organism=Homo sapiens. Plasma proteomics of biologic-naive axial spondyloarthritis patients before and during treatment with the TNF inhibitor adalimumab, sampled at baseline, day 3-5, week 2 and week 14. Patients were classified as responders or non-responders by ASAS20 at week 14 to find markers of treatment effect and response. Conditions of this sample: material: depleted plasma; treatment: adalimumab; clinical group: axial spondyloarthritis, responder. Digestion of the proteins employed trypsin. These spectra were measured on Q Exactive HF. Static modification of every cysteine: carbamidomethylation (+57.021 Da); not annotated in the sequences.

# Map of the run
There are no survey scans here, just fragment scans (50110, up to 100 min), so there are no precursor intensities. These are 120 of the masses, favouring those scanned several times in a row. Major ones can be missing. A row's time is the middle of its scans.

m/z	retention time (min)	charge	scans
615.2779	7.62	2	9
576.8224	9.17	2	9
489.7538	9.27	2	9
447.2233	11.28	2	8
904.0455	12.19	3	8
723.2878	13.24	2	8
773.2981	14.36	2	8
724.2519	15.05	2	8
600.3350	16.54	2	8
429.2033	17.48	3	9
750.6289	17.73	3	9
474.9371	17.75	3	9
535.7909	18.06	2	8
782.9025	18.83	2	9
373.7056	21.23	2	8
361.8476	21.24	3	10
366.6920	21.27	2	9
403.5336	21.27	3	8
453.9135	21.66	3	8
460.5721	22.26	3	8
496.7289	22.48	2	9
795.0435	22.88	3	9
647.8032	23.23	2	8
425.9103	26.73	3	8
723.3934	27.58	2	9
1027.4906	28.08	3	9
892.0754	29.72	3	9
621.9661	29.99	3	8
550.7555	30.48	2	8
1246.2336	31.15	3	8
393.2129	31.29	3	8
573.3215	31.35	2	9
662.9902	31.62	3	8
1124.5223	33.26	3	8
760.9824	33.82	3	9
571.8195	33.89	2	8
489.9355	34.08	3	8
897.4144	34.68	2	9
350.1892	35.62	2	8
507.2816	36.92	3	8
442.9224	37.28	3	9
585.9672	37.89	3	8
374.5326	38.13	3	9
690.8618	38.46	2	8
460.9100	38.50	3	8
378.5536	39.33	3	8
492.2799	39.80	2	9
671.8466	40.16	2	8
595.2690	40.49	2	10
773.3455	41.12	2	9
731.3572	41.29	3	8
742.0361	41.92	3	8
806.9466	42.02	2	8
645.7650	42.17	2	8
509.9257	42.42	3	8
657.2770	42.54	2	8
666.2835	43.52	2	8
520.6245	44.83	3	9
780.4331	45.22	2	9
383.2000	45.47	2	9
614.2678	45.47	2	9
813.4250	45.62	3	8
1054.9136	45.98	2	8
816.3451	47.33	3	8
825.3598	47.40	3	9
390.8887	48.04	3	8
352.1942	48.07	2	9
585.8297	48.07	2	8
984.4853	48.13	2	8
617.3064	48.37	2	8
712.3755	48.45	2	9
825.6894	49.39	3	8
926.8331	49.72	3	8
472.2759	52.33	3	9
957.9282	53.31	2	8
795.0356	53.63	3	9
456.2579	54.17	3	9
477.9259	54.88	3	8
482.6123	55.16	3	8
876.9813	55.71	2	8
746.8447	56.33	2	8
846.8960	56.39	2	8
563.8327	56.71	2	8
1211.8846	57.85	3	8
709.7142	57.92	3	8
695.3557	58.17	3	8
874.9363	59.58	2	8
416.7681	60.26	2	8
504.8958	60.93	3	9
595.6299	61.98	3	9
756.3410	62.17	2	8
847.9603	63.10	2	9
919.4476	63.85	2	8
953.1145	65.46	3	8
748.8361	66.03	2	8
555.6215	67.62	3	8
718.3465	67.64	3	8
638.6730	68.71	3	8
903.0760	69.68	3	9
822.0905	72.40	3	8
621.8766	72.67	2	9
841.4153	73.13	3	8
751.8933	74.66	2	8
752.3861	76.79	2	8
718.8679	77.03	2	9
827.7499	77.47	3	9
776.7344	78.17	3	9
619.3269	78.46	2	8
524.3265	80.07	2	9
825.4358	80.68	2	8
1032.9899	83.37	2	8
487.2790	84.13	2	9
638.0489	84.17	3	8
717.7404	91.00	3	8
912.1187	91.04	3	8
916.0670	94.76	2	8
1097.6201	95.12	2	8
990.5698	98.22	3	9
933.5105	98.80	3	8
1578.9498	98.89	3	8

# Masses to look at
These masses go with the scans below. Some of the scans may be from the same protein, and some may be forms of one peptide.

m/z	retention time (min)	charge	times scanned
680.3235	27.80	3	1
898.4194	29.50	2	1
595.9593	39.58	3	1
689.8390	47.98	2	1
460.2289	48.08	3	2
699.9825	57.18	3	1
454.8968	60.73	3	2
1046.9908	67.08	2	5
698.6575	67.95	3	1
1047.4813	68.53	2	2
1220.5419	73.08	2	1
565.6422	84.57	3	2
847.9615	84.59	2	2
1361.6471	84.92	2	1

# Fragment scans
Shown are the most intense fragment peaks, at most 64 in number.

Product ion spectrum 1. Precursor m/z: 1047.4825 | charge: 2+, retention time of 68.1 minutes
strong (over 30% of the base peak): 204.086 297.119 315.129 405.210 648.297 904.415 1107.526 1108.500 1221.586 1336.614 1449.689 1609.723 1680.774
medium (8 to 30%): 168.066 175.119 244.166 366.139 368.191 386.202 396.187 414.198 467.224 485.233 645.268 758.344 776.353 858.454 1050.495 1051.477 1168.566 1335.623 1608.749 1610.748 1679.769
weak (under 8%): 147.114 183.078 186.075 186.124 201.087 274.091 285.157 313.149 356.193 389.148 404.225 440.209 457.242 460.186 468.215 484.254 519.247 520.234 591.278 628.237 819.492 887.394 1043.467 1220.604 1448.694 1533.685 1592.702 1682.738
Peak labels: 175.119 (y1), 405.210 (y3), 520.234 (y4), 591.278 (y5), 648.297 (y6), 776.353 (y7), 904.415 (y8), 1051.477 (y9), 1108.500 (y10), 1221.586 (y11), 1336.614 (y12), 1449.689 (y13), 1609.723 (y14), 1680.774 (y15), 201.087 (b2), 315.129 (b3), 414.198 (b4), 485.233 (b5), 645.268 (b6), 758.344 (b7), 1043.467 (b10), 887.394 (y8-NH3), 1592.702 (y14-NH3), 183.078 (b2-H2O), 297.119 (b3-H2O), 396.187 (b4-H2O), 467.224 (b5-H2O), 468.215 (b5-NH3), 628.237 (b6-NH3), 386.202 (a4), 457.242 (a5), 285.157 (int(ANV)), 356.193 (int(ANVA)), 389.148 (int(CLD)), 460.186 (int(ACLD))
Proposed sequence: EANVACLDLGFQQGADTQ[Deamidated]R
Match confidence: 0.95

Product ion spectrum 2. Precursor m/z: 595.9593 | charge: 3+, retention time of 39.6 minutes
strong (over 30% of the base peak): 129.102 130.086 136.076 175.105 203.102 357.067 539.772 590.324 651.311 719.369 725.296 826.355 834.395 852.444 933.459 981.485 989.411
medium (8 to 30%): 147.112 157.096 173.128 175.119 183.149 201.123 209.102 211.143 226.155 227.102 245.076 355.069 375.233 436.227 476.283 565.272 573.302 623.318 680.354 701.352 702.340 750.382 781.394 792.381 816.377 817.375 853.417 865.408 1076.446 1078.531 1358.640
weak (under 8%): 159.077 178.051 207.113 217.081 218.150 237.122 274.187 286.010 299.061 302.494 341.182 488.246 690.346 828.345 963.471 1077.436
Peak labels: 175.119 (y1), 274.187 (y2), 375.233 (y3), 476.283 (y4), 590.324 (y5), 719.369 (y6), 834.395 (y7), 933.459 (y8), 1358.640 (y11), 792.381 (y13++), 203.102 (b2), 690.346 (b6), 853.417 (b7), 573.302 (y5-NH3), 701.352 (y6-H2O), 702.340 (y6-NH3), 816.377 (y7-H2O), 817.375 (y7-NH3), 1078.531 (y9-H2O), 175.105 (a2), 217.081 (int(DE-CO)), 226.155 (int(PK)), 245.076 (int(DE)), 341.182 (int(PKD)), 488.246 (int(PKDF)), 651.311 (int(PKDFY)), 750.382 (int(PKDFYV)), 136.076 (Imm-Y)
Proposed sequence: TTPKDFYVDENTTVR
Match confidence: 0.99
Probably co-isolated: LSYTCEGGFR, 2+, precursor 595.27. Ions: 201.123 (b2), 436.227 (y4), 565.272 (y5), 826.355 (y7), 989.411 (y8), 1076.446 (y9)

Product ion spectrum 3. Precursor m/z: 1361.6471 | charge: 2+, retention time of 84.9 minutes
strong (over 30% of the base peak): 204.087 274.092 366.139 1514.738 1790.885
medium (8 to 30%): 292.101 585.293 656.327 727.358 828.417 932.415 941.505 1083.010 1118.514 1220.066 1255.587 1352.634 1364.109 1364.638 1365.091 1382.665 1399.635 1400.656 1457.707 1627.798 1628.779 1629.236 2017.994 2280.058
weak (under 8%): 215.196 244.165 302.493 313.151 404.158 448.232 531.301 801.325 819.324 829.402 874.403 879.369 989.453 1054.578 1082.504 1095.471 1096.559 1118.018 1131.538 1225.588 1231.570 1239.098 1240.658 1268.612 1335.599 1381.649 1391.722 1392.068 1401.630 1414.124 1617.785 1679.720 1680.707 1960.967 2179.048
Peak labels: 448.232 (y3), 585.293 (y4), 656.327 (y5), 727.358 (y6), 828.417 (y7), 941.505 (y8), 1054.578 (y9), 1240.658 (y10), 1457.707 (y12), 1514.738 (y13), 1627.798 (y14), 1790.885 (y15), 1960.967 (y17), 2017.994 (y18), 1268.612 (y23++), 819.324 (b9), 932.415 (b10), 1095.471 (b11), 1382.665 (y11-H2O), 1131.538 (y20-NH3++), 801.325 (b9-H2O), 1352.634 (precursor-H2O++)
Proposed sequence: DASGITCGGIYIGGCWILTAAHCLR
Match confidence: 0.99

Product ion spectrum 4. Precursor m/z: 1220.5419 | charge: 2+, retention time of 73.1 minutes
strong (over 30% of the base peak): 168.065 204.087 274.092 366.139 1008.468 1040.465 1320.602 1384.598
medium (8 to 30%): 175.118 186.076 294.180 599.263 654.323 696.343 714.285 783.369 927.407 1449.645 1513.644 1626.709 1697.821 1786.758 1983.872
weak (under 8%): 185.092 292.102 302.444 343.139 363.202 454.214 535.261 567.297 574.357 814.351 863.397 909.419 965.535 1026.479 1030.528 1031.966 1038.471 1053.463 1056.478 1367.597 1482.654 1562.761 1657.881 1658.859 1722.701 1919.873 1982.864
Peak labels: 175.118 (y1), 599.263 (y4), 714.285 (y5), 927.407 (y7), 1026.479 (y8), 1384.598 (y11), 1513.644 (y12), 1626.709 (y13), 1786.758 (y14), 1982.864 (y16), 1040.465 (y17++), 654.323 (b6), 814.351 (b7), 1056.478 (b9), 535.261 (y4-CH4SO), 863.397 (y7-CH4SO), 1008.468 (y8-H2O), 1320.602 (y11-CH4SO), 1367.597 (y11-NH3), 1449.645 (y12-CH4SO), 1031.966 (y17-NH3++), 343.139 (b3-H2O), 909.419 (b8-H2O), 1038.471 (b9-H2O), 185.092 (int(SP)), 294.180 (int(PPV)), 454.214 (int(PPVC)), 567.297 (int(PPVCL)), 1983.872 (y16 isotope)
Proposed sequence: WSSPPVCLEPCTVNVDYM[Oxidation]NR
Match confidence: 0.99

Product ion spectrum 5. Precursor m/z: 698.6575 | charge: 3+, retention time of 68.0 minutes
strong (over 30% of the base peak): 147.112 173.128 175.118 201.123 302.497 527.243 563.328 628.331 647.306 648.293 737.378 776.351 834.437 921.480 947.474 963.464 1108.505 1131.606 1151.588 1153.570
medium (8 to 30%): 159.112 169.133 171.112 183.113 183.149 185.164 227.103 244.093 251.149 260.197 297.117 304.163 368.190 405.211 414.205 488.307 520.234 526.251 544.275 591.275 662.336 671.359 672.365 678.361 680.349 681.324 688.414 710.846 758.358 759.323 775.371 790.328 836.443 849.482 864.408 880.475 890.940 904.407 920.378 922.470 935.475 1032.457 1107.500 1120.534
Same neutral mass as scan 1, at another charge and at about the same time. Recurring here: that scan's y1, y3, y4, y5, y6, y7, y8 and y10.
Peak labels: 175.118 (y1), 304.163 (y2), 405.211 (y3), 520.234 (y4), 591.275 (y5), 648.293 (y6), 776.351 (y7), 904.407 (y8), 526.251 (y9++), 1108.505 (y10), 414.205 (b4), 758.358 (b7), 759.323 (y7-NH3), 297.117 (b3-H2O), 244.093 (int(GAD))
Proposed sequence: EANVACLDLGFQQGADTQ[Deamidated]R
Match confidence: 0.98

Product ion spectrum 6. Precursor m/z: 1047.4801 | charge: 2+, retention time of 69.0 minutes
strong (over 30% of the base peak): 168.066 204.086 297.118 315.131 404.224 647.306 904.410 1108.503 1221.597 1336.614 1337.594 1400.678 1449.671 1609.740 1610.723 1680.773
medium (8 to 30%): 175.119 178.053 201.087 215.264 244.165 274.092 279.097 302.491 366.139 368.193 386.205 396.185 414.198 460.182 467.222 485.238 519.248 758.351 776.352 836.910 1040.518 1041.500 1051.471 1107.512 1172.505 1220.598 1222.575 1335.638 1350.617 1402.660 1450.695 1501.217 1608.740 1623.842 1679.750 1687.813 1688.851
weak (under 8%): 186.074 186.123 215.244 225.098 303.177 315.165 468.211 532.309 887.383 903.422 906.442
The same precursor as scan 1. A modification may sit on another residue here, which would move the fragments between the two sites. Shared peaks include that scan's y8, y9, y10, y11, y12, y13, y14 and y15.
Peak labels: 175.119 (y1), 303.177 (y2), 404.224 (y3), 519.248 (y4), 647.306 (y6), 776.352 (y7), 904.410 (y8), 1051.471 (y9), 1108.503 (y10), 1221.597 (y11), 1336.614 (y12), 1449.671 (y13), 1609.740 (y14), 1680.773 (y15), 201.087 (b2), 315.131 (b3), 414.198 (b4), 485.238 (b5), 758.351 (b7), 887.383 (y8-NH3), 297.118 (b3-H2O), 396.185 (b4-H2O), 467.222 (b5-H2O), 468.211 (b5-NH3), 386.205 (a4)
Proposed sequence: EANVACLDLGFQQ[Deamidated]GADTQR
Match confidence: 0.99

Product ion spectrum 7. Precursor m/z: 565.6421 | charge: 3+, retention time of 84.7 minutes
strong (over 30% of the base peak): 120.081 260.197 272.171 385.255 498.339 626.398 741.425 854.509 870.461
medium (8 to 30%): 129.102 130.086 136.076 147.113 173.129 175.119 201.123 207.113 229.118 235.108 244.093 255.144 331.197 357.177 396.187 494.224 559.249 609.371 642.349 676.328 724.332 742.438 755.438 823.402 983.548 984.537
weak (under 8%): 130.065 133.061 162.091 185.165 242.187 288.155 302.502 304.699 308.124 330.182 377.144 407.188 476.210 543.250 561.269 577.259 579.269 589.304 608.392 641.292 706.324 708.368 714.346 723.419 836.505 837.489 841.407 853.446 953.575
Peak labels: 175.119 (y1), 272.171 (y2), 385.255 (y3), 498.339 (y4), 626.398 (y5), 741.425 (y6), 854.509 (y7), 953.575 (y8), 235.108 (b2), 841.407 (b8), 255.144 (y2-NH3), 609.371 (y5-NH3), 723.419 (y6-H2O), 836.505 (y7-H2O), 837.489 (y7-NH3), 330.182 (b3-H2O), 561.269 (b6-H2O), 724.332 (b7-H2O), 823.402 (b8-H2O), 207.113 (a2), 173.129 (int(SI-CO)), 201.123 (int(SI)), 229.118 (int(LD)), 244.093 (int(DQ)), 288.155 (int(SIS)), 308.124 (int(GSY)), 357.177 (int(LDQ)), 120.081 (Imm-F), 136.076 (Imm-Y)
Proposed sequence: FSISGSYVLDQILPR
Match confidence: 0.99
Probably co-isolated: RLWWLDLK, 2+, precursor 565.33. Ions: 147.113 (y1), 260.197 (y2), 642.349 (b4), 755.438 (b5), 870.461 (b6), 983.548 (b7)

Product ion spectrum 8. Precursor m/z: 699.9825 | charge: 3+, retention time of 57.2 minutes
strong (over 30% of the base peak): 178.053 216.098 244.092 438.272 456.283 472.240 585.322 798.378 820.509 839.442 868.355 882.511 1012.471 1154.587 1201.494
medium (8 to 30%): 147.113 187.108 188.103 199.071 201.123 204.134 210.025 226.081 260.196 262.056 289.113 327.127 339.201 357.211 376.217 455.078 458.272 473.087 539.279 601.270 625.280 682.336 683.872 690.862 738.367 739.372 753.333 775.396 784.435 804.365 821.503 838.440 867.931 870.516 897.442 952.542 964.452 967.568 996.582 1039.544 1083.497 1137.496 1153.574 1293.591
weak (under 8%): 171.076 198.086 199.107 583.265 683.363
Peak labels: 147.113 (y1), 376.217 (y3), 539.279 (y4), 798.378 (y6), 897.442 (y7), 1012.471 (y8), 1083.497 (y9), 625.280 (b5), 753.333 (b6), 868.355 (b7), 1201.494 (b10), 1137.496 (b10-CH4SO)
Proposed sequence: RTM[Oxidation]GYQDFADVVCYTQK
Match confidence: 0.99

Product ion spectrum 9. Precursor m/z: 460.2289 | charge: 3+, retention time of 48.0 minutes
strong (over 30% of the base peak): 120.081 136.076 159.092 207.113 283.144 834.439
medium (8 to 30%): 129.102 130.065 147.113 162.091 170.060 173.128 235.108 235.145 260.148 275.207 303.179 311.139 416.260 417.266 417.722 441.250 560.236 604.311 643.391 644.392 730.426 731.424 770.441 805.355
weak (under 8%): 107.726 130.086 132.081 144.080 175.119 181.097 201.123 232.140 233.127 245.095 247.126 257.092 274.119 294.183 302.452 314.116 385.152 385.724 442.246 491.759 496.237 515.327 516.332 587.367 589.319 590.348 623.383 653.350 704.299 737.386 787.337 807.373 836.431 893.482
Peak labels: 147.113 (y1), 275.207 (y2), 590.348 (y5), 737.386 (y6), 834.439 (y7), 417.722 (y7++), 235.108 (b2), 129.102 (y1-H2O), 130.086 (y1-NH3), 770.441 (y7-CH4SO), 385.724 (y7-CH4SO++), 207.113 (a2), 560.236 (int(PM[Oxidation]SID)), 120.081 (Imm-F), 136.076 (Imm-Y)
Proposed sequence: SFYFPM[Oxidation]SIDKK
Match confidence: 0.99

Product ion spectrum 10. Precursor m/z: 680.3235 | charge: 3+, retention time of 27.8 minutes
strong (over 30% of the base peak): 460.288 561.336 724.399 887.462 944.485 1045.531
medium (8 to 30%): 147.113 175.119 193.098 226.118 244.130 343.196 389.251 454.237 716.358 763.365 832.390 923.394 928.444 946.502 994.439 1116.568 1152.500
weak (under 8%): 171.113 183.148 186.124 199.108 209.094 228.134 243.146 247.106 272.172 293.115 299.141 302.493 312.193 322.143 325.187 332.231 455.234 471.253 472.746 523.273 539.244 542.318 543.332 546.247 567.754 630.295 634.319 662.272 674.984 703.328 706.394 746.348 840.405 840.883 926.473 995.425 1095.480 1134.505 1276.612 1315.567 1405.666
Peak labels: 147.113 (y1), 332.231 (y3), 389.251 (y4), 460.288 (y5), 561.336 (y6), 724.399 (y7), 887.462 (y8), 944.485 (y9), 472.746 (y9++), 1045.531 (y10), 523.273 (y10++), 1116.568 (y11), 1276.612 (y12), 703.328 (y13++), 244.130 (b2), 343.196 (b3), 471.253 (b4), 634.319 (b5), 763.365 (b6), 923.394 (b7), 994.439 (b8), 1095.480 (b9), 1152.500 (b10), 1315.567 (b11), 543.332 (y6-H2O), 706.394 (y7-H2O), 926.473 (y9-H2O), 630.295 (y12-NH3++), 226.118 (b2-H2O), 325.187 (b3-H2O), 454.237 (b4-NH3), 539.244 (b9-H2O++), 1134.505 (b10-H2O), 567.754 (b10-H2O++), 186.124 (int(GK)), 228.134 (int(VQ)), 243.146 (int(GGK)), 293.115 (int(YE)), 322.143 (int(TGY))
Proposed sequence: DKVQYECATGYYTAGGKK
Match confidence: 0.99

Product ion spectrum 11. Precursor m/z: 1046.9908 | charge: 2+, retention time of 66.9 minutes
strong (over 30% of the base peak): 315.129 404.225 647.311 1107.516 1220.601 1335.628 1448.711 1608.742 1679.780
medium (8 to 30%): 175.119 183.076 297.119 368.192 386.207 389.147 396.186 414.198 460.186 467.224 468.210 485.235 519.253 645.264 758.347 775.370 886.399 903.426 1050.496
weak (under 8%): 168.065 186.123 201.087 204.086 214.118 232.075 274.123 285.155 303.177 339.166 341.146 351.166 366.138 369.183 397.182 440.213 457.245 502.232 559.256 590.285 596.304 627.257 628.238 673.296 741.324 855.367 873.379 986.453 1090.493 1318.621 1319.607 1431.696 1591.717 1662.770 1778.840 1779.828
Compared with scan 6, the neutral mass is about 0.98 Da lighter. Shared peaks include scan 6's b4, b5, b7, y1, y2, y3, y4 and y6. Moved by the same mass: that scan's y7 to 775.370, y8 to 903.426, y9 to 1050.496, y10 to 1107.516, y11 to 1220.601.
Peak labels: 175.119 (y1), 303.177 (y2), 404.225 (y3), 519.253 (y4), 590.285 (y5), 647.311 (y6), 775.370 (y7), 903.426 (y8), 1050.496 (y9), 1107.516 (y10), 1220.601 (y11), 1335.628 (y12), 1448.711 (y13), 1608.742 (y14), 1679.780 (y15), 1778.840 (y16), 201.087 (b2), 315.129 (b3), 414.198 (b4), 485.235 (b5), 645.264 (b6), 758.347 (b7), 873.379 (b8), 986.453 (b9), 886.399 (y8-NH3), 1090.493 (y10-NH3), 1431.696 (y13-NH3), 1591.717 (y14-NH3), 183.076 (b2-H2O), 297.119 (b3-H2O), 396.186 (b4-H2O), 467.224 (b5-H2O), 468.210 (b5-NH3), 627.257 (b6-H2O), 628.238 (b6-NH3), 741.324 (b7-NH3), 855.367 (b8-H2O), 186.123 (int(NV-CO)), 214.118 (int(NV)), 232.075 (int(AC)), 274.123 (int(CL)), 285.155 (int(ANV)), 389.147 (int(CLD)), 460.186 (int(ACLD)), 502.232 (int(CLDL)), 1779.828 (y16 isotope)
Proposed sequence: EANVACLDLGFQQGADTQR
Match confidence: 0.99

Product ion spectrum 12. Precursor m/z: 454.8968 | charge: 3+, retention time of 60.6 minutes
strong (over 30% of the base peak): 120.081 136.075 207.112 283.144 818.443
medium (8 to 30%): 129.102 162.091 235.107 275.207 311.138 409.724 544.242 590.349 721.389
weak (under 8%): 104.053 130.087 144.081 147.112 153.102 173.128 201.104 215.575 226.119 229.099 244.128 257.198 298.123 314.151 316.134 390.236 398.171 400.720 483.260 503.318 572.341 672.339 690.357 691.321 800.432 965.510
Against scan 9, the neutral mass is about 16.00 Da lighter. The peaks in common include scan 9's b2, y1, y2 and y5. Moved by the same mass, divided by the ion's charge: that scan's y6 to 721.389, y7 to 818.443, y7++ to 409.724.
Peak labels: 147.112 (y1), 275.207 (y2), 390.236 (y3), 503.318 (y4), 590.349 (y5), 721.389 (y6), 818.443 (y7), 409.724 (y7++), 965.510 (y8), 483.260 (y8++), 235.107 (b2), 398.171 (b3), 129.102 (y1-H2O), 130.087 (y1-NH3), 257.198 (y2-H2O), 572.341 (y5-H2O), 800.432 (y7-H2O), 400.720 (y7-H2O++), 207.112 (a2), 201.104 (int(PM-CO)), 229.099 (int(PM)), 244.128 (int(DK)), 283.144 (int(FY-CO)), 298.123 (int(PMS-H2O)), 311.138 (int(FY)), 316.134 (int(PMS)), 544.242 (int(PMSID)), 672.339 (int(PMSIDK)), 104.053 (Imm-M), 120.081 (Imm-F), 136.075 (Imm-Y)
Proposed sequence: SFYFPMSIDKK
Match confidence: 0.99

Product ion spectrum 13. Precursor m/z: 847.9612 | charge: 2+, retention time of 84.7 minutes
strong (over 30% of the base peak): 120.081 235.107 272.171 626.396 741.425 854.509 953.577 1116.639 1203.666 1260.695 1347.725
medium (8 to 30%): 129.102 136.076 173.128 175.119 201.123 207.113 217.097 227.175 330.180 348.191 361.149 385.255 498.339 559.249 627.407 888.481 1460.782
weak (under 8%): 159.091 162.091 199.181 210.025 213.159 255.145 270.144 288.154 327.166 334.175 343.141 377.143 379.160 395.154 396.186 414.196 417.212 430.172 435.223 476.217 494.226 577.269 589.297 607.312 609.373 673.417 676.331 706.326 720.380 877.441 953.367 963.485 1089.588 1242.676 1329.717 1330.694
The same neutral mass as scan 7, in a different charge state and at about the same time. Recurring here: that scan's y1, y2, y3, y4, y5, y6, y7 and y8.
Peak labels: 175.119 (y1), 272.171 (y2), 385.255 (y3), 498.339 (y4), 626.396 (y5), 741.425 (y6), 854.509 (y7), 953.577 (y8), 1116.639 (y9), 1203.666 (y10), 1260.695 (y11), 1347.725 (y12), 235.107 (b2), 348.191 (b3), 435.223 (b4), 255.145 (y2-NH3), 609.373 (y5-NH3), 1242.676 (y11-H2O), 1329.717 (y12-H2O), 1330.694 (y12-NH3), 217.097 (b2-H2O), 330.180 (b3-H2O), 417.212 (b4-H2O), 207.113 (a2), 173.128 (int(SI-CO)), 199.181 (int(IL-CO)), 201.123 (int(SI)), 213.159 (int(VL)), 227.175 (int(IL)), 270.144 (int(SIS-H2O)), 288.154 (int(SIS)), 395.154 (int(SGSY)), 120.081 (Imm-F), 136.076 (Imm-Y)
Proposed sequence: FSISGSYVLDQILPR
Match confidence: 0.99

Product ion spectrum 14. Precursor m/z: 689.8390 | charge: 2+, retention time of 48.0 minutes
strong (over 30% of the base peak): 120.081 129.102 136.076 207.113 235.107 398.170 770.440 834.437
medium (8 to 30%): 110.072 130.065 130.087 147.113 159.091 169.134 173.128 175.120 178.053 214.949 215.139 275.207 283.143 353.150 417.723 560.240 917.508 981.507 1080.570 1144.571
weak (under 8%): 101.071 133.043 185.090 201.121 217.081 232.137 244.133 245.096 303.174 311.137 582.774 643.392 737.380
The same neutral mass as scan 9, at another charge and at about the same time. Shared peaks include scan 9's b2, y1, y2, y6, y7 and y7++.
Peak labels: 147.113 (y1), 275.207 (y2), 737.380 (y6), 834.437 (y7), 417.723 (y7++), 981.507 (y8), 1144.571 (y9), 235.107 (b2), 398.170 (b3), 129.102 (y1-H2O), 130.087 (y1-NH3), 770.440 (y7-CH4SO), 917.508 (y8-CH4SO), 1080.570 (y9-CH4SO), 207.113 (a2), 173.128 (int(SI-CO)), 201.121 (int(SI)), 245.096 (int(PM[Oxidation])), 283.143 (int(FY-CO)), 311.137 (int(FY)), 560.240 (int(PM[Oxidation]SID)), 120.081 (Imm-F), 136.076 (Imm-Y)
Proposed sequence: SFYFPM[Oxidation]SIDKK
Match confidence: 0.99

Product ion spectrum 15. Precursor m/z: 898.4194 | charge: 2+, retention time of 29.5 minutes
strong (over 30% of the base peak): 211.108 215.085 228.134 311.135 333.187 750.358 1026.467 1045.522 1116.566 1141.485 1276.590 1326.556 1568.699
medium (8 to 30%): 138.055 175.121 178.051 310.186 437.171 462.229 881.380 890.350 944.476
Compared with scan 10, the neutral mass is about 243.12 Da lighter. The peaks in common include that scan's y9, y10, y11 and y12. Moved by the same mass: scan 10's b4 to 228.134 (b2 here).
Peak labels: 944.476 (y9), 1045.522 (y10), 1116.566 (y11), 1276.590 (y12), 1568.699 (y14), 228.134 (b2), 211.108 (b2-NH3)
Proposed sequence: VQYECATGYYTAGGKK
Match confidence: 0.90

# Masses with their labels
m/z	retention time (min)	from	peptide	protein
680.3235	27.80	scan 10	DKVQYECATGYYTAGGKK	F13B
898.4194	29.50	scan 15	VQYECATGYYTAGGKK	F13B
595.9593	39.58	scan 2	TTPKDFYVDENTTVR	SERPINA4
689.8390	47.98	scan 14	SFYFPM[Oxidation]SIDKK	F13B
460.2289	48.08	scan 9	SFYFPM[Oxidation]SIDKK	F13B
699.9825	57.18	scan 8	RTM[Oxidation]GYQDFADVVCYTQK	CFI
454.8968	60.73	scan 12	SFYFPMSIDKK	F13B
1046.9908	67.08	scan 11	EANVACLDLGFQQGADTQR	CFI
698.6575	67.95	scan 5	EANVACLDLGFQQGADTQ[Deamidated]R	CFI
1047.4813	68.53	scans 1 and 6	EANVACLDLGFQQ[Deamidated]GADTQR	CFI
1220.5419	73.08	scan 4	WSSPPVCLEPCTVNVDYM[Oxidation]NR	F13B
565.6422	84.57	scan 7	FSISGSYVLDQILPR	SERPINA4
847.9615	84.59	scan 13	FSISGSYVLDQILPR	SERPINA4
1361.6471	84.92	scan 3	DASGITCGGIYIGGCWILTAAHCLR	CFI

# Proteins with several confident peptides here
- Scans 1, 3, 5, 6, 8 and 11: 3 peptides of Complement factor I (CFI, P05156). These scans cover residues 149-167, 202-218 and 359-383 of its 583 residues.
- Scans 2, 7 and 13: 2 peptides of Kallistatin (SERPINA4, P29622). These scans cover residues 228-242 and 321-335 of its 427 residues.
- Scans 4, 9, 10, 12, 14 and 15: 4 peptides of Coagulation factor XIII B chain (F13B, P05160). These scans cover residues 44-54, 174-191 and 444-463 of its 661 residues.